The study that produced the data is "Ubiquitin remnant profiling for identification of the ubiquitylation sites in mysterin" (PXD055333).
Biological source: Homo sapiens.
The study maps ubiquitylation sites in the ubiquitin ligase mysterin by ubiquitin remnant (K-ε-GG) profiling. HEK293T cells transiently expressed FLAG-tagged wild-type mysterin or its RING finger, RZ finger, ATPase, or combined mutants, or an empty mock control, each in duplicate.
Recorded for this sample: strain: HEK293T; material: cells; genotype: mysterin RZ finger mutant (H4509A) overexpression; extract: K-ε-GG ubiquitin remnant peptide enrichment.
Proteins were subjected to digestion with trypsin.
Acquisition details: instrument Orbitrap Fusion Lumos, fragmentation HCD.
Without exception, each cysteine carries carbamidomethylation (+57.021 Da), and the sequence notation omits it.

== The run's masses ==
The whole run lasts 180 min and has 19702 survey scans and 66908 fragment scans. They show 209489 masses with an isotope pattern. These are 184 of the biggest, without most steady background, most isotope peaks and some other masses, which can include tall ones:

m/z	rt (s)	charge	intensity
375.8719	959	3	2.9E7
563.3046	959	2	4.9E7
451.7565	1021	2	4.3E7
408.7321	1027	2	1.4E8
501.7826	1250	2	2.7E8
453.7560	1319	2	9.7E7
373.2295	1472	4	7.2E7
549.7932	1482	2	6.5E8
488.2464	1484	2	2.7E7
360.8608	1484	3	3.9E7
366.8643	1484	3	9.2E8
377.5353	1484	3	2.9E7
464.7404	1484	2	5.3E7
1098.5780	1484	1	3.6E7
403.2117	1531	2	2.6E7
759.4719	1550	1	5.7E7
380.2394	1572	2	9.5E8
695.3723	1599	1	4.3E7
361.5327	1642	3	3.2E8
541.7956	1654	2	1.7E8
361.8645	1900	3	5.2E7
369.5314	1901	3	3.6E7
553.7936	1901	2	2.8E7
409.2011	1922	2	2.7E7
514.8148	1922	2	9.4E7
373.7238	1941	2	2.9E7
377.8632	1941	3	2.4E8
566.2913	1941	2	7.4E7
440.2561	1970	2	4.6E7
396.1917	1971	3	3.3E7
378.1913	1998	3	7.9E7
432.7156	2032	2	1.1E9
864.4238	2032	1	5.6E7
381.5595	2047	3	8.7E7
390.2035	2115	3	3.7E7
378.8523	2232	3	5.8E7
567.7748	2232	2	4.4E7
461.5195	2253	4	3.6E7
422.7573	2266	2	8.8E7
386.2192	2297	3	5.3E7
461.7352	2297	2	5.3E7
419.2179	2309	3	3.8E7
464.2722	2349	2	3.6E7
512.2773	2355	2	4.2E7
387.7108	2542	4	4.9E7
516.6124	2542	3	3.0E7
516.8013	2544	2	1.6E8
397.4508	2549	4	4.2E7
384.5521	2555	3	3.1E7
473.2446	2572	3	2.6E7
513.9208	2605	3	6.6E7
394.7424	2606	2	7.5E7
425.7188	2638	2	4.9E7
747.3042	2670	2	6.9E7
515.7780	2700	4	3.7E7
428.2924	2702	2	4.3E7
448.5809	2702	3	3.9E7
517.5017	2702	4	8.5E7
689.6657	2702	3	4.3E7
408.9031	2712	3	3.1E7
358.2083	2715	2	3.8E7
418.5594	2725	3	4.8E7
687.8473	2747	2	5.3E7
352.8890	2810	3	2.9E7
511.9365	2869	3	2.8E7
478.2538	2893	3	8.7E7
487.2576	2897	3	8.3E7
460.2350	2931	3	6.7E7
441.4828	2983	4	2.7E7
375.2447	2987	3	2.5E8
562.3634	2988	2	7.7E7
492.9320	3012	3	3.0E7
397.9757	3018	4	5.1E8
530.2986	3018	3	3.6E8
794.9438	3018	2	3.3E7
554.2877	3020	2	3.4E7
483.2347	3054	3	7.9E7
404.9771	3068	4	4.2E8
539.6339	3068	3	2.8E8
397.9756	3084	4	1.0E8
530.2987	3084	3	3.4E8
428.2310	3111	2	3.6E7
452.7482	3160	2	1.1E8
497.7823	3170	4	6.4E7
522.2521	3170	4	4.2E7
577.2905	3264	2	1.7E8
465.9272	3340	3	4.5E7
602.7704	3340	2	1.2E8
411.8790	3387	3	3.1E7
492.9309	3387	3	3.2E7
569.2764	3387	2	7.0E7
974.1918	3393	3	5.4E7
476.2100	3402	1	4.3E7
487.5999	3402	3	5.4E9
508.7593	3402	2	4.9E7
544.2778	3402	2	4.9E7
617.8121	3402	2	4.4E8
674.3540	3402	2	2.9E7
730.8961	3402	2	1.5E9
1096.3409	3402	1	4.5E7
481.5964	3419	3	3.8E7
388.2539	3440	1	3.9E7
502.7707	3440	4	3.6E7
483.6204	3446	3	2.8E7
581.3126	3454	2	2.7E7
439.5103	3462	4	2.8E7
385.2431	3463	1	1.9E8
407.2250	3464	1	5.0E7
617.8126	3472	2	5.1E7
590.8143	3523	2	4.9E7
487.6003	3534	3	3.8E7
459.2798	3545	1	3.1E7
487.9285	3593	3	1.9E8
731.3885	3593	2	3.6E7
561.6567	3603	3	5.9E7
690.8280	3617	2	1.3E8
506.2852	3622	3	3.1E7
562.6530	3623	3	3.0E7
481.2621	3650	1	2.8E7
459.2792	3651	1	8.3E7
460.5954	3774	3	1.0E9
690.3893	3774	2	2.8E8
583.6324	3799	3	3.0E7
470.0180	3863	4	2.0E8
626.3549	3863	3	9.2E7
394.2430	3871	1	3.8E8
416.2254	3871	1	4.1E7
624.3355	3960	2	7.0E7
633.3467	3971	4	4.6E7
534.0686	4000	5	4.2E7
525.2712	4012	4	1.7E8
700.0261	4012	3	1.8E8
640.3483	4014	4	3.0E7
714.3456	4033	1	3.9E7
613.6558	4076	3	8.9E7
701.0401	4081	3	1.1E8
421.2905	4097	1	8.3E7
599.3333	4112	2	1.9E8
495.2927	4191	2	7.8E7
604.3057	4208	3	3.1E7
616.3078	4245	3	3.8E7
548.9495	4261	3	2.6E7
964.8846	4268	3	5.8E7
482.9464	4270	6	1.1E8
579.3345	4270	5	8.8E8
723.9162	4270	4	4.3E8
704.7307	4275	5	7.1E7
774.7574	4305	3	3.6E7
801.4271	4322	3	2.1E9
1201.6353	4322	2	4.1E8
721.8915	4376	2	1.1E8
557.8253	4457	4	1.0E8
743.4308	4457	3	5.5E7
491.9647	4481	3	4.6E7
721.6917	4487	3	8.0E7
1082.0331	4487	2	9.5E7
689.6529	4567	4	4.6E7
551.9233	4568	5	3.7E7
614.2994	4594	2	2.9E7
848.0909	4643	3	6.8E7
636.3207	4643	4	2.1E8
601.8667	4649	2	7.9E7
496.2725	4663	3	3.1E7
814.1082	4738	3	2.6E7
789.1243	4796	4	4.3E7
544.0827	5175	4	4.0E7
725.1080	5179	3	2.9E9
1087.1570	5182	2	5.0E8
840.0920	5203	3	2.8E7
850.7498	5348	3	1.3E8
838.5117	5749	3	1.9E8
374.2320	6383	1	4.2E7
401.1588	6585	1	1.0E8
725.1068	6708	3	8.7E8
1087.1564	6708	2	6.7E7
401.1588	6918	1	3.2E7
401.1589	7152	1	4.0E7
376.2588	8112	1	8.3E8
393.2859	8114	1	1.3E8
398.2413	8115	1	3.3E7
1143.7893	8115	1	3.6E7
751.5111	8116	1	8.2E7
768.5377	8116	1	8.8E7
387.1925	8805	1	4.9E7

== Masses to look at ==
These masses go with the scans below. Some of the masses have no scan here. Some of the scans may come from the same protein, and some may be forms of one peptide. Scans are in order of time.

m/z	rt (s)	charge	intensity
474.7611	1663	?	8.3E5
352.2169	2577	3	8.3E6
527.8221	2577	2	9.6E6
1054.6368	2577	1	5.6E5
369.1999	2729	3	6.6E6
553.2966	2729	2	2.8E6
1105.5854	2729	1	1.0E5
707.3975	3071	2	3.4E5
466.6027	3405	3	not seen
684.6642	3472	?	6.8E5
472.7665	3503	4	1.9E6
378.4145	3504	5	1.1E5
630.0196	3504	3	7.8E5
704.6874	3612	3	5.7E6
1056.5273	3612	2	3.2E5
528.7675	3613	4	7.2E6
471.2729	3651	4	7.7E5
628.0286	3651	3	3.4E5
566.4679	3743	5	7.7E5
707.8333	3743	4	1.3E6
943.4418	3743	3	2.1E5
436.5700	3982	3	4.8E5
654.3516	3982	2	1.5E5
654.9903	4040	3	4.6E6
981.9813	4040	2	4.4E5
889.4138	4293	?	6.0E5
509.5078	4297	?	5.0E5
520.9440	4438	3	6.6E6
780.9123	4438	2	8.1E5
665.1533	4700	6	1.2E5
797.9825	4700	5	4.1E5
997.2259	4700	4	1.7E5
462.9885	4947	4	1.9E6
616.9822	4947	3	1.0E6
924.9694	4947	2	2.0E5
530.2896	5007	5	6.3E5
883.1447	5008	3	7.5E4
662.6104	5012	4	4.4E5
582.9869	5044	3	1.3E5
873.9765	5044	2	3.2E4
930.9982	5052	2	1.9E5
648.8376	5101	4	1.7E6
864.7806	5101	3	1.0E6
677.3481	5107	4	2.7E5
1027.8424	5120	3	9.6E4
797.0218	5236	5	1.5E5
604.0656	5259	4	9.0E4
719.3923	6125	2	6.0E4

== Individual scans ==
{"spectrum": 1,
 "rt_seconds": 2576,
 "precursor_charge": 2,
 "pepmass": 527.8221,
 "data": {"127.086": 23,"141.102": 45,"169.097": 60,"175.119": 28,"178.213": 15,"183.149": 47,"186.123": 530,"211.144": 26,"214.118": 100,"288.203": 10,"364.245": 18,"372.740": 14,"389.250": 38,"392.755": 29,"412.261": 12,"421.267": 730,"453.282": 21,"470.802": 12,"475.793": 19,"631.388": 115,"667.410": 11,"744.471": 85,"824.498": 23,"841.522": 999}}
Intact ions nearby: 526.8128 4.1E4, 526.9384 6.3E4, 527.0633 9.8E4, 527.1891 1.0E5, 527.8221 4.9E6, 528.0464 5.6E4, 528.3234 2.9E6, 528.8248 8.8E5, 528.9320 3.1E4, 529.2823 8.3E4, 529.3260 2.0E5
Peptide: NVPLK(+114.04)TIR - 99%
From: E3 ubiquitin-protein ligase RNF213 (RNF213, Q63HN8)
Ions assigned:
| m/z | ion |
|---|---|
| 841.522 | y6 |
| 421.267 | y6(2+) |
| 186.123 | a2 |
| 631.388 | y4 |
| 214.118 | b2 |
| 744.471 | y5 |
| 183.149 | int(PL-CO) |
| 389.250 | y3 |
| 175.119 | y1 |
| 211.144 | int(PL) |
| 824.498 | y6-NH3 |
| 453.282 | int(PLK(+114.04)) |
| 372.740 | y5(2+) |
| 470.802 | y7(2+) |
| 412.261 | y6-H2O(2+) |
| 667.410 | int(PLK(+114.04)TI) |
| 288.203 | y2 |

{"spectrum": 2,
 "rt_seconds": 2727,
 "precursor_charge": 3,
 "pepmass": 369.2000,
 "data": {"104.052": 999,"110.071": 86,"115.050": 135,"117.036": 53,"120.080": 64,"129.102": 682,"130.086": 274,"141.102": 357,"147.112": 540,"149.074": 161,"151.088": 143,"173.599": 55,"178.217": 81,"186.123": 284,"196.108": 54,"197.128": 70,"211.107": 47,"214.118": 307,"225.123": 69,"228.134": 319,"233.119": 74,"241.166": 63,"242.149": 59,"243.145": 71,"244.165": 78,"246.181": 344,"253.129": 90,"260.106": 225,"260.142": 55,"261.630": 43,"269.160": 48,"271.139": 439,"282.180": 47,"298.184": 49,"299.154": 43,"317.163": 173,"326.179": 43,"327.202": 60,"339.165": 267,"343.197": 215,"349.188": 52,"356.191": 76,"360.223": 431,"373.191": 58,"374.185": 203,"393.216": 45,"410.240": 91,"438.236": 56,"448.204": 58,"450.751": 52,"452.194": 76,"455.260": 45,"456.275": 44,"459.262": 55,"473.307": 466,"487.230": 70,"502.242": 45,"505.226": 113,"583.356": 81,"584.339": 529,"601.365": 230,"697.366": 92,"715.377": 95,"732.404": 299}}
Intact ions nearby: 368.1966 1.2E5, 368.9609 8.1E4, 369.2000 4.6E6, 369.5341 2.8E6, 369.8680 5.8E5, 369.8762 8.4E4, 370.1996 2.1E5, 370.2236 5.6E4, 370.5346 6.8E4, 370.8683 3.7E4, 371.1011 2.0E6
Peptide: MK(+114.04)MQLNVK - 99%
From: E3 ubiquitin-protein ligase RNF213 (RNF213, Q63HN8)
Ions assigned:
| m/z | ion |
|---|---|
| 104.052 | Imm-M |
| 129.102 | y1-H2O |
| 147.112 | y1 |
| 584.339 | y5-NH3 |
| 473.307 | y4 |
| 360.223 | y3 |
| 246.181 | y2 |
| 228.134 | int(LN) |
| 214.118 | int(NV) |
| 732.404 | y6 |
| 186.123 | int(NV-CO) |
| 130.086 | y1-NH3 |
| 601.365 | y5 |
| 260.106 | int(MQ) |
| 343.197 | y3-NH3 |
| 374.185 | b2 |
| 505.226 | b3 |
| 715.377 | y6-NH3 |
| 356.191 | int(QLN) |
| 487.230 | int(MQLN) |
| 327.202 | int(LNV) |
| 242.149 | int(QL) |
| 373.191 | int(MQL) |
| 502.242 | int(K(+114.04)MQ) |
| 455.260 | int(QLNV) |

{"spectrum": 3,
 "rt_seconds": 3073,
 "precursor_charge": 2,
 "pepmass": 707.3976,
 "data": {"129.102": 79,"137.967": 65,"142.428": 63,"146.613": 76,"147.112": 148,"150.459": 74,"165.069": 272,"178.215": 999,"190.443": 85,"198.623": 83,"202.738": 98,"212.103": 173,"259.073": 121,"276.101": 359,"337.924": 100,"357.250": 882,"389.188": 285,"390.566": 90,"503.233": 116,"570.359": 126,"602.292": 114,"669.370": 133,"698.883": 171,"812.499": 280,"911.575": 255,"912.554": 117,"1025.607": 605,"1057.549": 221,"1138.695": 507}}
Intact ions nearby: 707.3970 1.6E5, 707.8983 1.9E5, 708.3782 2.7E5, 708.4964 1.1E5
Peptide: M(+15.99)QLNVK(+114.04)NVPLK - 99%
From: E3 ubiquitin-protein ligase RNF213 (RNF213, Q63HN8)
Ions assigned:
| m/z | ion |
|---|---|
| 357.250 | y3 |
| 1025.607 | y8 |
| 1138.695 | y9 |
| 276.101 | b2 |
| 389.188 | b3 |
| 812.499 | y6 |
| 911.575 | y7 |
| 1057.549 | b8 |
| 212.103 | b2-CH4SO |
| 698.883 | precursor-NH3(2+) |
| 147.112 | y1 |
| 570.359 | y5 |
| 259.073 | b2-NH3 |
| 503.233 | b4 |
| 602.292 | b5 |
| 129.102 | y1-H2O |

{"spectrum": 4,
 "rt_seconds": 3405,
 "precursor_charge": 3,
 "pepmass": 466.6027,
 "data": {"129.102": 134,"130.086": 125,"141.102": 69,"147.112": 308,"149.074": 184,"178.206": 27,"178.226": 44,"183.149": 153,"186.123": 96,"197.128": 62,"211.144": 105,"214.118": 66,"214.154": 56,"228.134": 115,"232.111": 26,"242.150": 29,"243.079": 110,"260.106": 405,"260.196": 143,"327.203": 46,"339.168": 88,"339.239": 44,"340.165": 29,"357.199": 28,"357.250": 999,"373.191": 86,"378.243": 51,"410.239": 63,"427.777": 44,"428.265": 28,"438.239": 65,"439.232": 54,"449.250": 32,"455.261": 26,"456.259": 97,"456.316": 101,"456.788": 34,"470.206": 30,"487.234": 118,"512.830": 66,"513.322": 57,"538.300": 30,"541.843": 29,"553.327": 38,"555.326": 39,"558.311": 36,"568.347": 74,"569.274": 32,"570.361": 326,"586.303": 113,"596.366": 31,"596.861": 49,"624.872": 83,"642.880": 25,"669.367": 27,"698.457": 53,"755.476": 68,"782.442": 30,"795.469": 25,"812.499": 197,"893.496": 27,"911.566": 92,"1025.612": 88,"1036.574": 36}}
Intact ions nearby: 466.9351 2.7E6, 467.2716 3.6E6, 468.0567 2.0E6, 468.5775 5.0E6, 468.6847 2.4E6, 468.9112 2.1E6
Relative to scan 3, the neutral mass is about 15.99 Da lighter. The peaks in common include that scan's y1, y3, y5, y6, y7 and y8. Shifted by that mass: that scan's b2 to 260.106, b3 to 373.191, b4 to 487.234, b5 to 586.303.
Peptide: MQLNVK(+114.04)NVPLK - 99%
From: E3 ubiquitin-protein ligase RNF213 (RNF213, Q63HN8)
Ions assigned:
| m/z | ion |
|---|---|
| 357.250 | y3 |
| 260.106 | b2 |
| 570.361 | y5 |
| 147.112 | y1 |
| 812.499 | y6 |
| 183.149 | int(PL-CO) |
| 260.196 | y2 |
| 129.102 | y1-H2O |
| 130.086 | y1-NH3 |
| 487.234 | b4 |
| 228.134 | int(LN) |
| 586.303 | b5 |
| 243.079 | b2-NH3 |
| 211.144 | int(PL) |
| 456.316 | y4 |
| 456.259 | int(NVK(+114.04)) |
| 186.123 | int(NV-CO) |
| 911.566 | y7 |
| 1025.612 | y8 |
| 373.191 | b3 |
| 214.118 | int(NV) |
| 197.128 | int(VP) |
| 214.154 | int(QL-CO) |
| 327.203 | int(LNV) |
| 339.239 | y3-H2O |
| 555.326 | int(VK(+114.04)NV) |
| 569.274 | b5-NH3 |
| 470.206 | b4-NH3 |
| 242.150 | int(QL) |
| 232.111 | a2 |
| 455.261 | int(QLNV) |
| 795.469 | y6-NH3 |

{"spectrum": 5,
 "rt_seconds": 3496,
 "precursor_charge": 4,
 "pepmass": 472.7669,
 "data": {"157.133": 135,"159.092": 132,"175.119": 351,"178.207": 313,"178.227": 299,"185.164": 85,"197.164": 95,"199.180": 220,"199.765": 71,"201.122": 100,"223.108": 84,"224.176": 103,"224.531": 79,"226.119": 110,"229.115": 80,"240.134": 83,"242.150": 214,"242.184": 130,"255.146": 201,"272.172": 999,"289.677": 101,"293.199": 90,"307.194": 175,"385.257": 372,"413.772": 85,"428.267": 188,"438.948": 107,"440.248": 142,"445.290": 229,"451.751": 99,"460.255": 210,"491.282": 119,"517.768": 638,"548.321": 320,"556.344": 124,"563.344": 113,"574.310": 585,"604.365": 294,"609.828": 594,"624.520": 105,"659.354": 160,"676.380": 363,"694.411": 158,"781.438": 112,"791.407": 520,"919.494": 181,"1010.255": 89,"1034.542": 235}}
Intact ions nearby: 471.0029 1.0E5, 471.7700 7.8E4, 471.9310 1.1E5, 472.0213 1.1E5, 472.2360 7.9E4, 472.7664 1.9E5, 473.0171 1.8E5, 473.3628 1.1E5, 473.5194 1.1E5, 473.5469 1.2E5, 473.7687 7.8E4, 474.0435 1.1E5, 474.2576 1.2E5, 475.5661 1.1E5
Peptide: KLWK(+114.04)ALDKDQYLPR - 90%; else K(+114.04)LWKALDKDQYLPR - 10%
The doubt is over which residue is modified.
From: E3 ubiquitin-protein ligase RNF213 (RNF213, Q63HN8)
Ions assigned (top candidate):
| m/z | ion |
|---|---|
| 272.172 | y2 |
| 517.768 | y8(2+) |
| 609.828 | y10(2+) |
| 574.310 | y9(2+) |
| 791.407 | y6 |
| 385.257 | y3 |
| 676.380 | y5 |
| 175.119 | y1 |
| 548.321 | y4 |
| 460.255 | y7(2+) |
| 255.146 | y2-NH3 |
| 428.267 | b3 |
| 919.494 | y7 |
| 659.354 | y5-NH3 |
| 159.092 | Imm-W |
| 242.184 | b2 |
| 224.176 | b2-H2O |

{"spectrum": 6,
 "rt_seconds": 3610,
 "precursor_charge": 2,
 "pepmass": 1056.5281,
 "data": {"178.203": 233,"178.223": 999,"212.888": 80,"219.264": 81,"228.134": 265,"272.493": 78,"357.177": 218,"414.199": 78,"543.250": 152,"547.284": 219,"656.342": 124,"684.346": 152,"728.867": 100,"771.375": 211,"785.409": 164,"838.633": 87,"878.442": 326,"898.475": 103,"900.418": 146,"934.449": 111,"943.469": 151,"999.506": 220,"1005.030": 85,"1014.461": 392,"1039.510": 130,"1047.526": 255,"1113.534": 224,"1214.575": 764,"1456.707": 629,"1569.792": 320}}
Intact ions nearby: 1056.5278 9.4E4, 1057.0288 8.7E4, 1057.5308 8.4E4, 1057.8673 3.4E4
Peptide: NLEWLK(+114.04)TVNESHGSVER - 99%
From: E3 ubiquitin-protein ligase RNF213 (RNF213, Q63HN8)
Ions assigned:
| m/z | ion |
|---|---|
| 1214.575 | y11 |
| 1456.707 | y12 |
| 1014.461 | y9 |
| 878.442 | y14(2+) |
| 1569.792 | y13 |
| 228.134 | b2 |
| 1047.526 | precursor-H2O(2+) |
| 1113.534 | y10 |
| 999.506 | b7 |
| 547.284 | y5 |
| 357.177 | b3 |
| 771.375 | y7 |
| 785.409 | y13(2+) |
| 684.346 | y6 |
| 543.250 | b4 |
| 900.418 | y8 |
| 656.342 | b5 |
| 934.449 | y15-NH3(2+) |
| 898.475 | b6 |
| 728.867 | y12(2+) |

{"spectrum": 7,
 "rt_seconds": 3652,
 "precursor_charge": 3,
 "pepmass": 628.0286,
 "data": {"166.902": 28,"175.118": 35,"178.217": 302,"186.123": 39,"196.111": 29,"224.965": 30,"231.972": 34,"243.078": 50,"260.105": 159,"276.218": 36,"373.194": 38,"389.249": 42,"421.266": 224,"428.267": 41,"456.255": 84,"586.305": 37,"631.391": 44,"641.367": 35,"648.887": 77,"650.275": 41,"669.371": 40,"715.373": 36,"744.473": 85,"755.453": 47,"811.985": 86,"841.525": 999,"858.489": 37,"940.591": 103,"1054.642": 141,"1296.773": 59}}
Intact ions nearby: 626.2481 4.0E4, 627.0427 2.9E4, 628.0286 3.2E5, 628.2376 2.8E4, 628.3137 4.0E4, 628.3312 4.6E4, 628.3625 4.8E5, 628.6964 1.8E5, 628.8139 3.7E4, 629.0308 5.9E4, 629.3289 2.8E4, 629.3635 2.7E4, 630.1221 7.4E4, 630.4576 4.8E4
Relative to scan 4, the neutral mass is about 484.28 Da heavier. Recurring here: scan 4's b2, b3 and b5. Shifted by that mass: scan 4's y1 to 631.391 (y4 here), y2 to 744.473 (y5 here), y3 to 841.525 (y6 here), y4 to 940.591 (y7 here), y5 to 1054.642 (y8 here).
Peptide: MQLNVK(+114.04)NVPLK(+114.04)TIR - 90%
From: E3 ubiquitin-protein ligase RNF213 (RNF213, Q63HN8)
Ions assigned:
| m/z | ion |
|---|---|
| 841.525 | y6 |
| 421.266 | y6(2+) |
| 260.105 | b2 |
| 1054.642 | y8 |
| 940.591 | y7 |
| 811.985 | y12(2+) |
| 744.473 | y5 |
| 456.255 | int(NVK(+114.04)) |
| 648.887 | y9(2+) |
| 1296.773 | y9 |
| 243.078 | b2-NH3 |
| 755.453 | y11(2+) |
| 631.391 | y4 |
| 389.249 | y3 |
| 186.123 | y3-H2O(2+) |
| 373.194 | b3 |
| 586.305 | b5 |
| 175.118 | y1 |

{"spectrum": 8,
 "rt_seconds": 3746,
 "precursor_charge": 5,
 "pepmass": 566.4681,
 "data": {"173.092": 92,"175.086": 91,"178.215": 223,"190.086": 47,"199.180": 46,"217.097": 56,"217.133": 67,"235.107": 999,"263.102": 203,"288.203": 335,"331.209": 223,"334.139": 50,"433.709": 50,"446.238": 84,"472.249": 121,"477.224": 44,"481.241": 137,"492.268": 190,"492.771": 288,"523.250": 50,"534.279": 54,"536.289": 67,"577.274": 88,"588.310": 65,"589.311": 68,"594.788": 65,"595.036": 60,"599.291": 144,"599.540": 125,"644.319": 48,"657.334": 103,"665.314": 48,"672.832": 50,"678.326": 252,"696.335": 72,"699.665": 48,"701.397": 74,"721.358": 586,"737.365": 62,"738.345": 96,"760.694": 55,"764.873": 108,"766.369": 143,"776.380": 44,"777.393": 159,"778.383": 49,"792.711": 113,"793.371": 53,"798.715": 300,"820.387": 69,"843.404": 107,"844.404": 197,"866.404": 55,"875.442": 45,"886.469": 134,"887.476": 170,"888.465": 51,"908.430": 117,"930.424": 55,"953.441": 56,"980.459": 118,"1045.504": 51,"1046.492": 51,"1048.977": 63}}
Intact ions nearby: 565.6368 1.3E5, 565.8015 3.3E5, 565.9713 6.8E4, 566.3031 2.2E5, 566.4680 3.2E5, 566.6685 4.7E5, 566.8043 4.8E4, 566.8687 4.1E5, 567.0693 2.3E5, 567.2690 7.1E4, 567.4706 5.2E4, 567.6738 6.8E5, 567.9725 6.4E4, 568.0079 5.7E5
Peptide: DFATPSLHTSDQSPGK(+114.04)HMVTMDGVR - 99%
From: E3 ubiquitin-protein ligase RNF213 (RNF213, Q63HN8)
Ions assigned:
| m/z | ion |
|---|---|
| 235.107 | a2 |
| 721.358 | y12(2+) |
| 798.715 | y21(3+) |
| 678.326 | y6 |
| 331.209 | y3 |
| 263.102 | b2 |
| 777.393 | y7 |
| 766.369 | y20(3+) |
| 481.241 | y12(3+) |
| 980.459 | y17(2+) |
| 908.430 | y8 |
| 764.873 | y13(2+) |
| 173.092 | int(AT) |
| 577.274 | y5 |
| 446.238 | y4 |
| 820.387 | y14-NH3(2+) |
| 1048.977 | y18(2+) |
| 737.365 | y19(3+) |
| 534.279 | int(PGK(+114.04)H) |
| 1045.504 | y9 |
| 523.250 | y9(2+) |
| 672.832 | y11(2+) |
| 334.139 | b3 |
| 644.319 | y10(2+) |
| 699.665 | y18(3+) |
Another precursor seems to contribute: FPGQLNADLR, charge 2, m/z 565.80; its peaks: y2 288.203, y5 588.310, b6 657.334, y6 701.397, b8 843.404

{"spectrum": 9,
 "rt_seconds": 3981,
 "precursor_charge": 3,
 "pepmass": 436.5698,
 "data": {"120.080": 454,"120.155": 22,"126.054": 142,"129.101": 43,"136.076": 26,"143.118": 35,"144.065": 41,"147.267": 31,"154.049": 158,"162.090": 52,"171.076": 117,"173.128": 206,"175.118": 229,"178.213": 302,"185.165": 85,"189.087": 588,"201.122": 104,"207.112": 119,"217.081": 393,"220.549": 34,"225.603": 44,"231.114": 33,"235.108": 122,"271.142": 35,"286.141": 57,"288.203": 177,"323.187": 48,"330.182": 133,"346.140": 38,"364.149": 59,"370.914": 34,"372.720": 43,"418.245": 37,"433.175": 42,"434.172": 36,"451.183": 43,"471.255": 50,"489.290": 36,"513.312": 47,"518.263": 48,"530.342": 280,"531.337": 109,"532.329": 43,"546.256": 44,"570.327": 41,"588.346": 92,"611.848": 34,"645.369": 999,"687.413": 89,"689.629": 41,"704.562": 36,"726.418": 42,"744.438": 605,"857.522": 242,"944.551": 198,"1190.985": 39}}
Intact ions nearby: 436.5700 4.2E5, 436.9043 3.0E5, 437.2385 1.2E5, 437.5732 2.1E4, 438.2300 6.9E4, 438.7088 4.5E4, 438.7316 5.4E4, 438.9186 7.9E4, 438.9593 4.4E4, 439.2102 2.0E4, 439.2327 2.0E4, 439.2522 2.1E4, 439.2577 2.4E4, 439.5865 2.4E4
Peptide: SEFSLVDK(+114.04)LR - 99%
From: E3 ubiquitin-protein ligase RNF213 (RNF213, Q63HN8)
Ions assigned:
| m/z | ion |
|---|---|
| 645.369 | y4 |
| 744.438 | y5 |
| 189.087 | a2 |
| 120.080 | Imm-F |
| 217.081 | b2 |
| 530.342 | y3 |
| 857.522 | y6 |
| 175.118 | y1 |
| 173.128 | int(SL-CO) |
| 944.551 | y7 |
| 288.203 | y2 |
| 235.108 | int(FS) |
| 207.112 | int(FS-CO) |
| 201.122 | int(SL) |
| 364.149 | b3 |
| 471.255 | int(DK(+114.04)L) |
| 323.187 | y4(2+) |
| 513.312 | y3-NH3 |
| 546.256 | b5-H2O |
| 451.183 | b4 |
| 372.720 | y5(2+) |
| 433.175 | b4-H2O |
| 726.418 | y5-H2O |
| 570.327 | int(LVDK(+114.04)) |
| 346.140 | b3-H2O |

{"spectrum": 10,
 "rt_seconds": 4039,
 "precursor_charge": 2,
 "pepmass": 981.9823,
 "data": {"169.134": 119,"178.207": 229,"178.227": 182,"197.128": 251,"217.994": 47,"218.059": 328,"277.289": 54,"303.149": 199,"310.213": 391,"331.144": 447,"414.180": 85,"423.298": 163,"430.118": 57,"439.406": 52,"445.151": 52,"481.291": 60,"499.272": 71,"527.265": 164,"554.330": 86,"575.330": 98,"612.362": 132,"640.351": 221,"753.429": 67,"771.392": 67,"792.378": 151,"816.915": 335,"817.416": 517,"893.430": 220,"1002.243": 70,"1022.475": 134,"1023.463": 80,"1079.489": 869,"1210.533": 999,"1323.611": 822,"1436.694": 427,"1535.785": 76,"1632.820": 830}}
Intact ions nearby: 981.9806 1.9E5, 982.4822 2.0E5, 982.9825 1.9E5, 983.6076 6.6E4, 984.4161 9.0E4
Peptide: CGIPVIIMGETGCGK(+114.04)TR - 99%
From: E3 ubiquitin-protein ligase RNF213 (RNF213, Q63HN8)
Ions assigned:
| m/z | ion |
|---|---|
| 1210.533 | y10 |
| 1079.489 | y9 |
| 1632.820 | y14 |
| 1323.611 | y11 |
| 817.416 | y14(2+) M+1 |
| 331.144 | b3 |
| 1436.694 | y12 |
| 310.213 | int(IPV) |
| 816.915 | y14(2+) |
| 218.059 | b2 |
| 197.128 | int(PV) |
| 640.351 | b6 |
| 893.430 | y7 |
| 303.149 | a3 |
| 527.265 | b5 |
| 423.298 | int(IPVI) |
| 792.378 | y6 |
| 1022.475 | y8 |
| 169.134 | int(PV-CO) |
| 575.330 | y4 |
| 1535.785 | y13 |
| 499.272 | a5 |
| 753.429 | b7 |

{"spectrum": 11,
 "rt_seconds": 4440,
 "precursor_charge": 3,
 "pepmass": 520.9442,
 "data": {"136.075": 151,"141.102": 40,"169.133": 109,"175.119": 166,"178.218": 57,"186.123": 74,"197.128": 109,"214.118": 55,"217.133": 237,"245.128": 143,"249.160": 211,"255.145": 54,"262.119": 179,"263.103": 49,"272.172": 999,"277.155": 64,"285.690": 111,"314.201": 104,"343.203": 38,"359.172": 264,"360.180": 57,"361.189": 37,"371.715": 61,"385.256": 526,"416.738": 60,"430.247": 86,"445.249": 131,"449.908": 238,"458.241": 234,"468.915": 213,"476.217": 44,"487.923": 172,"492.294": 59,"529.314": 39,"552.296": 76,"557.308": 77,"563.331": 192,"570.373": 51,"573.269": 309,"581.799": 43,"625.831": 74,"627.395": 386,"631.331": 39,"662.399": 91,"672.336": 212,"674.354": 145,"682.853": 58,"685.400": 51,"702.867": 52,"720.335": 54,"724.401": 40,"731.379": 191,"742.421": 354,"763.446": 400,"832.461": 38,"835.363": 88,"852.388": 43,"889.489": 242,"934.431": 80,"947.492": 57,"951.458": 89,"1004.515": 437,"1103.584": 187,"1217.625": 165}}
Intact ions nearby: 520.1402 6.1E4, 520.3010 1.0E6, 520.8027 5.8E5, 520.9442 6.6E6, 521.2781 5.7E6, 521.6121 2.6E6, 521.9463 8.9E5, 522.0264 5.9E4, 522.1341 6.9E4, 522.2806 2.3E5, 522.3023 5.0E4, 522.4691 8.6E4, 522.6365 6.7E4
Peptide: VPFNVDFDK(+114.04)LPR - 99%
From: E3 ubiquitin-protein ligase RNF213 (RNF213, Q63HN8)
Ions assigned:
| m/z | ion |
|---|---|
| 272.172 | y2 |
| 385.256 | y3 |
| 1004.515 | y7 |
| 627.395 | y4 |
| 742.421 | y5 |
| 573.269 | int(PFNVD) |
| 359.172 | int(PFN) |
| 889.489 | y6 |
| 217.133 | int(PF-CO) |
| 458.241 | b4 |
| 672.336 | b6 |
| 731.379 | y11(2+) |
| 1103.584 | y8 |
| 262.119 | int(FN) |
| 487.923 | y11(3+) |
| 175.119 | y1 |
| 1217.625 | y9 |
| 245.128 | int(PF) |
| 445.249 | y6(2+) |
| 169.133 | a2 |
| 197.128 | b2 |
| 314.201 | y4(2+) |
| 430.247 | a4 |
| 934.431 | b8 |
| 557.308 | b5 |
| 552.296 | y8(2+) |
| 186.123 | int(NV-CO) |
| 371.715 | y5(2+) |
| 682.853 | y10(2+) |
| 214.118 | int(NV) |
| 720.335 | int(PFNVDF) |
| 255.145 | y2-NH3 |
| 263.103 | int(DF) |
| 476.217 | int(FNVD) |
| 529.314 | a5 |
| 361.189 | int(FNV) |
Another precursor seems to contribute: YLTVAAVFR, charge 2, m/z 520.30; its peaks: b2 277.155, y4 492.294, y5 563.331, y6 662.399, y7 763.446

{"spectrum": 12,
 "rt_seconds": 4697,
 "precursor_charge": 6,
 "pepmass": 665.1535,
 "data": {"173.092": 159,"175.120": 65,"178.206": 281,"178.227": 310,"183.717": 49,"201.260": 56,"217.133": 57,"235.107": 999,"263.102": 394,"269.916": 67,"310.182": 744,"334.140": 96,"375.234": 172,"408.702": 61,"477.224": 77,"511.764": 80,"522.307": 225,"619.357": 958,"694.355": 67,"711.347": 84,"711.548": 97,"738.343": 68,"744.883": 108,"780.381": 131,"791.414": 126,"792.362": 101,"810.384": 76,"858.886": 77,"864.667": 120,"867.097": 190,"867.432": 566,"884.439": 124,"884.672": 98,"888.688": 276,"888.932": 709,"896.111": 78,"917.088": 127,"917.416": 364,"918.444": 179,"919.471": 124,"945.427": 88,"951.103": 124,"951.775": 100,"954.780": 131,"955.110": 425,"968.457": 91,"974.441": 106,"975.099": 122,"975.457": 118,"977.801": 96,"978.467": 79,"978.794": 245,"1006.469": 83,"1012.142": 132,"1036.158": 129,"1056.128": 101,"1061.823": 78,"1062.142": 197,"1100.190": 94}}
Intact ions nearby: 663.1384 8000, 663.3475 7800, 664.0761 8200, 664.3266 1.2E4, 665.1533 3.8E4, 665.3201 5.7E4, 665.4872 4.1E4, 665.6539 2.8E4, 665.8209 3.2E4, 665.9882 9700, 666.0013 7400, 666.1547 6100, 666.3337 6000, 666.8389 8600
Compared with scan 8, this peptide measures about 1157.57 Da heavier. Shared peaks include that scan's b2 and b3. Shifted by that mass, divided by the ion's charge: scan 8's y12(3+) to 867.097 (y22(3+) here).
Peptide: DFATPSLHTSDQSPGK(+114.04)HMVTMDGVREEDLAPFSLR - 90%
From: E3 ubiquitin-protein ligase RNF213 (RNF213, Q63HN8)
Ions assigned:
| m/z | ion |
|---|---|
| 235.107 | a2 |
| 619.357 | y5 |
| 310.182 | y5(2+) |
| 867.432 | y22(3+) M+1 |
| 263.102 | b2 |
| 522.307 | y4 |
| 867.097 | y22(3+) |
| 918.444 | y16(2+) |
| 375.234 | y3 |
| 744.883 | y13(2+) |
| 334.140 | b3 |
| 1061.823 | b28(3+) |
| 896.111 | y23(3+) |
| 175.120 | y1 |

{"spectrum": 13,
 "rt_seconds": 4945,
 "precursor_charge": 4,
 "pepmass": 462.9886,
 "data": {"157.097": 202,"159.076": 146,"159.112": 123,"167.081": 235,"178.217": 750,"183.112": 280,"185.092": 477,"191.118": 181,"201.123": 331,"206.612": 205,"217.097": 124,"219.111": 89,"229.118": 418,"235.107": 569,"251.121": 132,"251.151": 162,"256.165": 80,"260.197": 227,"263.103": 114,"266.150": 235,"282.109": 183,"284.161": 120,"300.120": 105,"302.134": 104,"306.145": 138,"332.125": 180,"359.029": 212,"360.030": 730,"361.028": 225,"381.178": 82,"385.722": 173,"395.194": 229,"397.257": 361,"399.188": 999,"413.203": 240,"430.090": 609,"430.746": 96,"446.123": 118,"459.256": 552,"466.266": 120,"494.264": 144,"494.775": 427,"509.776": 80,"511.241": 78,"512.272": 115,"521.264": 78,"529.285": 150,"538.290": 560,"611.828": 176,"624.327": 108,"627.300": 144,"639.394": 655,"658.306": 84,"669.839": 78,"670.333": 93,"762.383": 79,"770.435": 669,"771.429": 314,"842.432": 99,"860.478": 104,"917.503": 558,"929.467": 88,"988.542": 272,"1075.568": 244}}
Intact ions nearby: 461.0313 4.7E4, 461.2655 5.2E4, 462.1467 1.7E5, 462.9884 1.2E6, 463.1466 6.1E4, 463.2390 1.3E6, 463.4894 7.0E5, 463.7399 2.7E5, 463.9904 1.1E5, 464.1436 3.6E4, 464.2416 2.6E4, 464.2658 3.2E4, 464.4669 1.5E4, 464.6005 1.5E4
Peptide: LDPSVDFSAFMK(+114.04)HLK - 99%
From: E3 ubiquitin-protein ligase RNF213 (RNF213, Q63HN8)
Ions assigned:
| m/z | ion |
|---|---|
| 399.188 | int(DPSV) |
| 770.435 | y5 |
| 639.394 | y4 |
| 235.107 | int(FS) |
| 538.290 | y8(2+) |
| 917.503 | y6 |
| 459.256 | y6(2+) |
| 185.092 | int(PS) |
| 494.775 | y7(2+) |
| 229.118 | b2 |
| 397.257 | y3 |
| 201.123 | a2 |
| 988.542 | y7 |
| 1075.568 | y8 |
| 413.203 | b4 |
| 167.081 | int(PS-H2O) |
| 266.150 | int(PSV-H2O) |
| 395.194 | b4-H2O |
| 260.197 | y2 |
| 157.097 | int(PS-CO) |
| 282.109 | int(DPS-H2O) |
| 191.118 | int(AF-CO) |
| 611.828 | y9(2+) |
| 385.722 | y5(2+) |
| 251.151 | int(HL) |
| 529.285 | y8-H2O(2+) |
| 159.076 | int(SA) |
| 494.264 | b5-H2O |
| 627.300 | b6 |
| 306.145 | int(FSA) |
| 217.097 | int(FS-H2O) |
| 284.161 | int(PSV) |
| 512.272 | b5 |
| 263.103 | int(DF) |
| 624.327 | int(MK(+114.04)HL) |
| 300.120 | int(DPS) |
| 302.134 | int(SVD) |
| 219.111 | int(AF) |
| 762.383 | y12(2+) |

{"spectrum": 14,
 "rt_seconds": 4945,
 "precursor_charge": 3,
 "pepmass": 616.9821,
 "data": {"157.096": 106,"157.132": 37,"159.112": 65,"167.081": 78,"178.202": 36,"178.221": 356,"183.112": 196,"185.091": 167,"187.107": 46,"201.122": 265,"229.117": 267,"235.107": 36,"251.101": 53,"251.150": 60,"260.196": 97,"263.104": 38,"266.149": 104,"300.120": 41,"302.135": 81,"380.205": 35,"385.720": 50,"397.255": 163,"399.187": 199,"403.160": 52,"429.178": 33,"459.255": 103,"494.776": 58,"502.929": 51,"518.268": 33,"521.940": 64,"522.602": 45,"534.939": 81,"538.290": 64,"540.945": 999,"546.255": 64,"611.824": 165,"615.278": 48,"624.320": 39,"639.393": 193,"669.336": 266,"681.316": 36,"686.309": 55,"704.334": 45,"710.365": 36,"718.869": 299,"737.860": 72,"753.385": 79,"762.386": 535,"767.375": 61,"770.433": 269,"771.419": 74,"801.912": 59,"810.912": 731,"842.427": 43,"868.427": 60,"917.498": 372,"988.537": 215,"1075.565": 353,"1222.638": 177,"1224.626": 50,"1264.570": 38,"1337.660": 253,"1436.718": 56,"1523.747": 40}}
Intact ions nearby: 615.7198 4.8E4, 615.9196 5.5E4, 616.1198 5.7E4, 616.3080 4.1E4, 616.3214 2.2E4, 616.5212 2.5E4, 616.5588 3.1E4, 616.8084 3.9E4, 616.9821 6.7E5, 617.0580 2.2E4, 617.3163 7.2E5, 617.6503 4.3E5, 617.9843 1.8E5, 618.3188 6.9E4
The same neutral mass as scan 13, at another charge and at about the same time. The peaks in common include scan 13's y6, y6(2+), y7, y7(2+), y8, y8(2+), y9(2+) and y12(2+).
Peptide: LDPSVDFSAFMK(+114.04)HLK - 99%
From: E3 ubiquitin-protein ligase RNF213 (RNF213, Q63HN8)
Ions assigned:
| m/z | ion |
|---|---|
| 540.945 | y13(3+) |
| 810.912 | y13(2+) |
| 762.386 | y12(2+) |
| 917.498 | y6 |
| 1075.565 | y8 |
| 718.869 | y11(2+) |
| 770.433 | y5 |
| 229.117 | b2 |
| 669.336 | y10(2+) |
| 201.122 | a2 |
| 1337.660 | y10 |
| 988.537 | y7 |
| 399.187 | int(DPSV) |
| 639.393 | y4 |
| 1222.638 | y9 |
| 185.091 | int(PS) |
| 611.824 | y9(2+) |
| 397.255 | y3 |
| 157.096 | int(PS-CO) |
| 459.255 | y6(2+) |
| 260.196 | y2 |
| 302.135 | int(SVD) |
| 753.385 | y12-H2O(2+) |
| 167.081 | int(PS-H2O) |
| 159.112 | int(SV-CO) |
| 546.255 | int(PSVDF) |
| 538.290 | y8(2+) |
| 251.150 | int(HL) |
| 868.427 | y14(2+) |
| 801.912 | y13-H2O(2+) |
| 494.776 | y7(2+) |
| 1436.718 | y11 |
| 385.720 | y5(2+) |
| 187.107 | int(SV) |
| 300.120 | int(DPS) |
| 1523.747 | y12 |
| 263.104 | int(DF) |
| 235.107 | int(FS) |
| 710.365 | y11-NH3(2+) |
| 380.205 | int(K(+114.04)H) |

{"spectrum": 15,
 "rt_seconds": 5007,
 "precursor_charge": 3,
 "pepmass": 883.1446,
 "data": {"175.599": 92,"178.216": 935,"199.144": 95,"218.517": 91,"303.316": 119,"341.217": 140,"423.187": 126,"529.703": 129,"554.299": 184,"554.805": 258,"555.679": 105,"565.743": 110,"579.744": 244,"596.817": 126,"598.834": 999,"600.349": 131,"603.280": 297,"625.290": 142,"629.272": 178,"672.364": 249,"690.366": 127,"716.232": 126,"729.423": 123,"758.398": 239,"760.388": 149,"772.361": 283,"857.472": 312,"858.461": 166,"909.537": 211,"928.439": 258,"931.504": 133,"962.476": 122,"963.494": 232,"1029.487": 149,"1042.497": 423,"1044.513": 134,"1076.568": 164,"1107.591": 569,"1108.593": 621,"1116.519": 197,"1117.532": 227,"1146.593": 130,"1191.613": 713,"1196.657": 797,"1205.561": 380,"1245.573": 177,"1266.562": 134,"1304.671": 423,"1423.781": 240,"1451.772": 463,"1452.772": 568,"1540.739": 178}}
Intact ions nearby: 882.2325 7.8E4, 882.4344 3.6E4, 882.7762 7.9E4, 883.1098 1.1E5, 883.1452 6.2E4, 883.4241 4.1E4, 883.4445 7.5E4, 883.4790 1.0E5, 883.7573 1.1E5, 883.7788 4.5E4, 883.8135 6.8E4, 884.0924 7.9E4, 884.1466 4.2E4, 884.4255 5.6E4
Peptide: TRVPQFSFLDIFPK(+114.04)VTCRPPK - 90%
From: E3 ubiquitin-protein ligase RNF213 (RNF213, Q63HN8)
Ions assigned:
| m/z | ion |
|---|---|
| 598.834 | y9(2+) |
| 1196.657 | y9 |
| 1191.613 | b10 |
| 1452.772 | b12 M+1 |
| 1451.772 | b12 |
| 857.472 | y7 |
| 672.364 | y10(2+) |
| 1423.781 | a12 |
| 758.398 | y6 |
| 963.494 | b8 |
| 1076.568 | b9 |
| 341.217 | y3 |
| 600.349 | int(IFPK(+114.04)) |

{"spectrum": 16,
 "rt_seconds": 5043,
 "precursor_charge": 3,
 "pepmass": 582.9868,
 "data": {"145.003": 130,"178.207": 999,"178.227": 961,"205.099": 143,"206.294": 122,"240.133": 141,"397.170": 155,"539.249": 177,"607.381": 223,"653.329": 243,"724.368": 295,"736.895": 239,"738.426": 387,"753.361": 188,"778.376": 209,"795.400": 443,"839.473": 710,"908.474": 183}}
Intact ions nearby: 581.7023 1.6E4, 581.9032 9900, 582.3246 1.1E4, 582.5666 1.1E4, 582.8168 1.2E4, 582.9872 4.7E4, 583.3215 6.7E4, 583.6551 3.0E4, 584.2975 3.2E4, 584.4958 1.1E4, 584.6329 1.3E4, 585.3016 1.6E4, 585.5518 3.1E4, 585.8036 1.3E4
Peptide: KQPPSDAALTMLSFIK - 90%
From: E3 ubiquitin-protein ligase RNF213 (RNF213, Q63HN8)
Ions assigned:
| m/z | ion |
|---|---|
| 839.473 | y7 |
| 795.400 | b8 |
| 738.426 | y6 |
| 724.368 | b7 |
| 653.329 | b6 |
| 736.895 | y14-H2O(2+) |
| 607.381 | y5 |
| 778.376 | b8-NH3 |
| 908.474 | b9 |
| 539.249 | int(PPSDAA) |
| 397.170 | int(PPSD) |
| 240.133 | b2-NH3 |

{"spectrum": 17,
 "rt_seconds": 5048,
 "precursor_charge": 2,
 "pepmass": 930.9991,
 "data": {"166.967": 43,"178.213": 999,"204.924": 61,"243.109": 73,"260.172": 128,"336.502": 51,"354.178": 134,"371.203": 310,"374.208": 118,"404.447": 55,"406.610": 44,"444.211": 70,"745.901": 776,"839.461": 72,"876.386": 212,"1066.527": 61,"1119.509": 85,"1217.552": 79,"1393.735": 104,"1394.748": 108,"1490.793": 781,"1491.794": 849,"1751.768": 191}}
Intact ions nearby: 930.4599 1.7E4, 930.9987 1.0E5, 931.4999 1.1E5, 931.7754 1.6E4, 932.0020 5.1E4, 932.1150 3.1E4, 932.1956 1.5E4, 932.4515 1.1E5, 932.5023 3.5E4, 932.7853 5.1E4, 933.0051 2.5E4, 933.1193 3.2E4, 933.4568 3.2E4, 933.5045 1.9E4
Peptide: K(+114.04)QPPSDAALTMLSFIK - 60%
From: E3 ubiquitin-protein ligase RNF213 (RNF213, Q63HN8), if the peptide is right
Ions assigned:
| m/z | ion |
|---|---|
| 1491.794 | y14 M+1 |
| 1490.793 | y14 |
| 745.901 | y14(2+) |
| 371.203 | b2 |
| 354.178 | b2-NH3 |
| 1394.748 | y13 M+1 |
| 1393.735 | y13 |
| 839.461 | y7 |

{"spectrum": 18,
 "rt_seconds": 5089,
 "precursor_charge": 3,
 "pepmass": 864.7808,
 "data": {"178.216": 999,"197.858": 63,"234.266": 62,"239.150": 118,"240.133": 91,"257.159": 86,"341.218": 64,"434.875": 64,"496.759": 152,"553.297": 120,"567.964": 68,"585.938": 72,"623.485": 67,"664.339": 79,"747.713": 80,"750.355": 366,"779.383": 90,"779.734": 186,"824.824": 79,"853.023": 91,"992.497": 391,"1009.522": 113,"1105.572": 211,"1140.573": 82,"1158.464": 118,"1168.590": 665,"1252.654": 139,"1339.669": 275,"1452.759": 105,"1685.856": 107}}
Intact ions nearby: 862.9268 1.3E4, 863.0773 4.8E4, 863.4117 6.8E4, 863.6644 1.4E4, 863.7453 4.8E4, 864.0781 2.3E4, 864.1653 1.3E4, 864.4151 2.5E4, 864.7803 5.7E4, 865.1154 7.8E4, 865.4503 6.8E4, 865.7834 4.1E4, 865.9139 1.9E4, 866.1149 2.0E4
Peptide: KQPPSDAALTMLSFIK(+114.04)SNCTLR - 90%
From: E3 ubiquitin-protein ligase RNF213 (RNF213, Q63HN8)
Ions assigned:
| m/z | ion |
|---|---|
| 1168.590 | y20(2+) |
| 992.497 | y7 |
| 750.355 | y6 |
| 1339.669 | y10 |
| 1105.572 | y8 |
| 496.759 | y7(2+) |
| 1252.654 | y9 |
| 553.297 | y8(2+) |
| 239.150 | b2-H2O |
| 1009.522 | b10 |
| 1452.759 | y11 |
| 240.133 | b2-NH3 |
| 257.159 | b2 |
| 1140.573 | b11 |

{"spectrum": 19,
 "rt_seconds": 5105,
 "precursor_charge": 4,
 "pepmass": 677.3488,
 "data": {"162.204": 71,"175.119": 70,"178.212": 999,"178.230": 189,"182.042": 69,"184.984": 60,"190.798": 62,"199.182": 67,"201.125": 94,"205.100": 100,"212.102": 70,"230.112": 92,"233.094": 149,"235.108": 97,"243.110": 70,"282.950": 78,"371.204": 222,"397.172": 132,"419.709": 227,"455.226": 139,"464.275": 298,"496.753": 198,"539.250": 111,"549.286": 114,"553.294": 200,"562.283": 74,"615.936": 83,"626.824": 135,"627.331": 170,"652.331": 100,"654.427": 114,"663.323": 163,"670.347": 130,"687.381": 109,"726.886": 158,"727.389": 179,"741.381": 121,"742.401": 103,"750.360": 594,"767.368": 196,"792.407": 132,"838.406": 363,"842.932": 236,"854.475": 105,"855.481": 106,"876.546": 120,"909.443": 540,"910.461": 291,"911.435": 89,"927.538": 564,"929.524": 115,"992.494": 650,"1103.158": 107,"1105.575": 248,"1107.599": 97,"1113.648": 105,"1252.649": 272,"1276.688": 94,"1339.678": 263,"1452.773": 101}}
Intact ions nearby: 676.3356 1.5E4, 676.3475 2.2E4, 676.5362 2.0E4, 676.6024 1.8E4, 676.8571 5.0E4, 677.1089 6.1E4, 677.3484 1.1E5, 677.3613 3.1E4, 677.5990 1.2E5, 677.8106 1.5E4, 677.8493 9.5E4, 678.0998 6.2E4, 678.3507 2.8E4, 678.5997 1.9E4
Relative to scan 18, the neutral mass is about 114.05 Da heavier. Shared peaks include scan 18's y6, y7, y7(2+), y8, y8(2+), y9, y10 and y11. Shifted by that mass: that scan's b2 to 371.204.
Peptide: K(+114.04)QPPSDAALTMLSFIK(+114.04)SNCTLR - 90%
From: E3 ubiquitin-protein ligase RNF213 (RNF213, Q63HN8)
Ions assigned:
| m/z | ion |
|---|---|
| 992.494 | y7 |
| 750.360 | y6 |
| 909.443 | b8 |
| 838.406 | b7 |
| 1252.649 | y9 |
| 1339.678 | y10 |
| 1105.575 | y8 |
| 842.932 | y13(2+) |
| 419.709 | b7(2+) |
| 371.204 | b2 |
| 553.294 | y8(2+) |
| 496.753 | y7(2+) |
| 767.368 | b6 |
| 727.389 | y11(2+) M+1 |
| 627.331 | y9(2+) M+1 |
| 663.323 | y5 |
| 726.886 | y11(2+) |
| 233.094 | int(TM) |
| 455.226 | b8(2+) |
| 626.824 | y9(2+) |
| 792.407 | y12(2+) |
| 397.172 | int(PPSD) |
| 670.347 | y10(2+) |
| 549.286 | y4 |
| 539.250 | int(PPSDAA) |
| 1452.773 | y11 |
| 205.100 | int(TM-CO) |
| 235.108 | int(SF) |
| 201.125 | int(LS) |
| 175.119 | y1 |

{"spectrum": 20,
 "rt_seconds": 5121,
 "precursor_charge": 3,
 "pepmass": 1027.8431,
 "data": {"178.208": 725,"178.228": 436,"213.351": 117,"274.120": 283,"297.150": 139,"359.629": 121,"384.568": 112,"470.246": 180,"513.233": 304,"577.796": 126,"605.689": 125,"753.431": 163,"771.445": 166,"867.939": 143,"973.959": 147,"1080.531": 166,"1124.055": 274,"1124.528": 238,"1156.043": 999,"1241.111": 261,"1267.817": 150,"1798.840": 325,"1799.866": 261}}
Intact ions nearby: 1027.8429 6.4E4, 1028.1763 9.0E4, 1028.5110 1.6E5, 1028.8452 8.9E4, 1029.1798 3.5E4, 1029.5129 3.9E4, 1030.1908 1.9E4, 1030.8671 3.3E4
Peptide: LCLTLGIPQATDPDK(+114.04)TYELTTDNM(+15.99)LK - 60%
From: E3 ubiquitin-protein ligase RNF213 (RNF213, Q63HN8), if the peptide is right
Ions assigned:
| m/z | ion |
|---|---|
| 1156.043 | y19(2+) |
| 1798.840 | y14 |
| 513.233 | int(PQATD) |
| 274.120 | b2 |
| 1241.111 | y21(2+) |
| 470.246 | b4-H2O |
| 1080.531 | y9 |
| 771.445 | b7 |
| 753.431 | b7-H2O |

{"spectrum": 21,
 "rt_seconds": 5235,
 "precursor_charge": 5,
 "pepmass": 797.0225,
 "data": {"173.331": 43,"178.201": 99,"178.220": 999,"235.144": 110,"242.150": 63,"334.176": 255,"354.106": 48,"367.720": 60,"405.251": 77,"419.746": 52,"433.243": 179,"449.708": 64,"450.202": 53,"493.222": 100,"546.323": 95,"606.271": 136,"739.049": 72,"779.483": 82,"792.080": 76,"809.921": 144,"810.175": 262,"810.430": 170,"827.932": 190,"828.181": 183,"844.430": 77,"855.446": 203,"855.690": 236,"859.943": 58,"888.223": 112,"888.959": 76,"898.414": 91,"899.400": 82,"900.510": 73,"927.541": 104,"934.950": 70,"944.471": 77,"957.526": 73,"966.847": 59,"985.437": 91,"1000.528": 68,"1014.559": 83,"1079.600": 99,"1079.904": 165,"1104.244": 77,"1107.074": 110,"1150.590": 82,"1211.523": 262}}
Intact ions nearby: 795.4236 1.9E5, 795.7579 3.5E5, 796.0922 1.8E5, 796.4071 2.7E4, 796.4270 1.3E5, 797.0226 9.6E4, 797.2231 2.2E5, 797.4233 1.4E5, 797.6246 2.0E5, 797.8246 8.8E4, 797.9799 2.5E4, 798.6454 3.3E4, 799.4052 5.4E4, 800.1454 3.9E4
Peptide: GIYVIQAPK(+114.04)GGQK(+114.04)ISPDTVLHLILPESPGSHEESR - 35%
From: E3 ubiquitin-protein ligase RNF213 (RNF213, Q63HN8), if the peptide is right
Ions assigned:
| m/z | ion |
|---|---|
| 1211.523 | y11 |
| 334.176 | b3 |
| 433.243 | b4 |
| 606.271 | y11(2+) |
| 1107.074 | y20(2+) |
| 493.222 | y9(2+) |
| 546.323 | b5 |
| 898.414 | y8 |
| 985.437 | y9 |
| 1150.590 | y21(2+) |
| 844.430 | y15(2+) |
| 405.251 | a4 |
| 449.708 | y8(2+) |

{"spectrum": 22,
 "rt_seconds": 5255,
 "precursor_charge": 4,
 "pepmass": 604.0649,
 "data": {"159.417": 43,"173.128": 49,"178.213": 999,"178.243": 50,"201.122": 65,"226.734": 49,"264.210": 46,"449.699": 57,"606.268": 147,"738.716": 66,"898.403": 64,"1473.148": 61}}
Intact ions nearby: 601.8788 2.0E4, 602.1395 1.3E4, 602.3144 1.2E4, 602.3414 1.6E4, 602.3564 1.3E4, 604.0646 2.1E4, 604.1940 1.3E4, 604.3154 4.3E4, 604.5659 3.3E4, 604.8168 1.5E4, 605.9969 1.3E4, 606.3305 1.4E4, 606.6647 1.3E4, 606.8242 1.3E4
Peptide: ISPDTVLHLILPESPGSHEESR - 60%
From: E3 ubiquitin-protein ligase RNF213 (RNF213, Q63HN8), if the peptide is right
Ions assigned:
| m/z | ion |
|---|---|
| 606.268 | y11(2+) |
| 201.122 | b2 |
| 898.403 | y8 |
| 449.699 | y8(2+) |
| 173.128 | a2 |

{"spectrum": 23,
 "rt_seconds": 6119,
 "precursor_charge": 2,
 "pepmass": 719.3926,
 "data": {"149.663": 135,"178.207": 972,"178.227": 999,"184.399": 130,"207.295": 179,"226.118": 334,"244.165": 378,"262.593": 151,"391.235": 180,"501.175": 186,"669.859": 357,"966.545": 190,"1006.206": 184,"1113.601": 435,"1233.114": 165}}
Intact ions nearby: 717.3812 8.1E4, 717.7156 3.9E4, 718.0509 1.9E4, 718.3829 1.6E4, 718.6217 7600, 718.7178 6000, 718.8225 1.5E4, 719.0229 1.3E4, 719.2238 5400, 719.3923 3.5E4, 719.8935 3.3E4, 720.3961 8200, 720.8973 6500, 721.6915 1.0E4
Peptide: VPQFSFLDIFPK - 90%
From: E3 ubiquitin-protein ligase RNF213 (RNF213, Q63HN8)
Ions assigned:
| m/z | ion |
|---|---|
| 1113.601 | y9 |
| 244.165 | y2 |
| 669.859 | y11(2+) |
| 391.235 | y3 |

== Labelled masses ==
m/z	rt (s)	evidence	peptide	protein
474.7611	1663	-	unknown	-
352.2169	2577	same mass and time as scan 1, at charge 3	NVPLK(+114.04)TIR	RNF213
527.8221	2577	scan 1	NVPLK(+114.04)TIR	RNF213
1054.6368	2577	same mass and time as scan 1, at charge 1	NVPLK(+114.04)TIR	RNF213
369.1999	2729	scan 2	MK(+114.04)MQLNVK	RNF213
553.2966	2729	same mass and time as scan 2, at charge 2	MK(+114.04)MQLNVK	RNF213
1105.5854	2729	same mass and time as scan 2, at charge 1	MK(+114.04)MQLNVK	RNF213
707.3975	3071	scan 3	M(+15.99)QLNVK(+114.04)NVPLK	RNF213
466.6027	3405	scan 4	MQLNVK(+114.04)NVPLK	RNF213
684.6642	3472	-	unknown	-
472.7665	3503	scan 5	KLWK(+114.04)ALDKDQYLPR (site uncertain)	RNF213
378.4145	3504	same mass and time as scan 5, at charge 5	KLWK(+114.04)ALDKDQYLPR (site uncertain)	RNF213
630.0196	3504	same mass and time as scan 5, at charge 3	KLWK(+114.04)ALDKDQYLPR (site uncertain)	RNF213
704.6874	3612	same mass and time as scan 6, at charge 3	NLEWLK(+114.04)TVNESHGSVER	RNF213
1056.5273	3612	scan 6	NLEWLK(+114.04)TVNESHGSVER	RNF213
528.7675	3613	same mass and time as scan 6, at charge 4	NLEWLK(+114.04)TVNESHGSVER	RNF213
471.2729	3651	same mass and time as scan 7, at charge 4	MQLNVK(+114.04)NVPLK(+114.04)TIR	RNF213
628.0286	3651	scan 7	MQLNVK(+114.04)NVPLK(+114.04)TIR	RNF213
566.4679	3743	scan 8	DFATPSLHTSDQSPGK(+114.04)HMVTMDGVR	RNF213
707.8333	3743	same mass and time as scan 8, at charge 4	DFATPSLHTSDQSPGK(+114.04)HMVTMDGVR	RNF213
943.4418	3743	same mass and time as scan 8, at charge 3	DFATPSLHTSDQSPGK(+114.04)HMVTMDGVR	RNF213
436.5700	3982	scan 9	SEFSLVDK(+114.04)LR	RNF213
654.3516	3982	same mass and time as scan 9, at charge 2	SEFSLVDK(+114.04)LR	RNF213
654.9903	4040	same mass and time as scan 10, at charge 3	CGIPVIIMGETGCGK(+114.04)TR	RNF213
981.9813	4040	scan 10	CGIPVIIMGETGCGK(+114.04)TR	RNF213
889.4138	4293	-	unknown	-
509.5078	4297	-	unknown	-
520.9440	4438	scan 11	VPFNVDFDK(+114.04)LPR	RNF213
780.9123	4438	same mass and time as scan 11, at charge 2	VPFNVDFDK(+114.04)LPR	RNF213
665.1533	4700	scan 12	DFATPSLHTSDQSPGK(+114.04)HMVTMDGVREEDLAPFSLR	RNF213
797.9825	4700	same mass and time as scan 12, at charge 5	DFATPSLHTSDQSPGK(+114.04)HMVTMDGVREEDLAPFSLR	RNF213
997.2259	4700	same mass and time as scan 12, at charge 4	DFATPSLHTSDQSPGK(+114.04)HMVTMDGVREEDLAPFSLR	RNF213
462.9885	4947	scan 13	LDPSVDFSAFMK(+114.04)HLK	RNF213
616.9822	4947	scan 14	LDPSVDFSAFMK(+114.04)HLK	RNF213
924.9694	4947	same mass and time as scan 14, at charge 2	LDPSVDFSAFMK(+114.04)HLK	RNF213
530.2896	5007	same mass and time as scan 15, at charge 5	TRVPQFSFLDIFPK(+114.04)VTCRPPK	RNF213
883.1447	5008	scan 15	TRVPQFSFLDIFPK(+114.04)VTCRPPK	RNF213
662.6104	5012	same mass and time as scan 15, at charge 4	TRVPQFSFLDIFPK(+114.04)VTCRPPK	RNF213
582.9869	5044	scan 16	KQPPSDAALTMLSFIK	RNF213
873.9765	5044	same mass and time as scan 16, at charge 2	KQPPSDAALTMLSFIK	RNF213
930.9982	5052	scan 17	K(+114.04)QPPSDAALTMLSFIK (uncertain)	RNF213, if the peptide is right
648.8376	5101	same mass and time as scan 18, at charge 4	KQPPSDAALTMLSFIK(+114.04)SNCTLR	RNF213
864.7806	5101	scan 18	KQPPSDAALTMLSFIK(+114.04)SNCTLR	RNF213
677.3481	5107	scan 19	K(+114.04)QPPSDAALTMLSFIK(+114.04)SNCTLR	RNF213
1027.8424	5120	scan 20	LCLTLGIPQATDPDK(+114.04)TYELTTDNM(+15.99)LK (uncertain)	RNF213, if the peptide is right
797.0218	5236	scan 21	GIYVIQAPK(+114.04)GGQK(+114.04)ISPDTVLHLILPESPGSHEESR (only a guess)	RNF213, if the peptide is right
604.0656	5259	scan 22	ISPDTVLHLILPESPGSHEESR (uncertain)	RNF213, if the peptide is right
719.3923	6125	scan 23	VPQFSFLDIFPK	RNF213

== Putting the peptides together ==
- Scans 1, 2, 3, 4, 5, 6, 7, 8, 9, 10, 11, 12, 13, 14, 15, 16, 18, 19 and 23: 16 peptides of E3 ubiquitin-protein ligase RNF213 (RNF213, Q63HN8). These scans cover residues 1479-1507, 1515-1531, 1718-1739, 1770-1779, 2009-2024, 2116-2136, 2261-2295, 2359-2370 and 2412-2428 of its 5207 residues. Scans 17, 20, 21 and 22 may belong here too.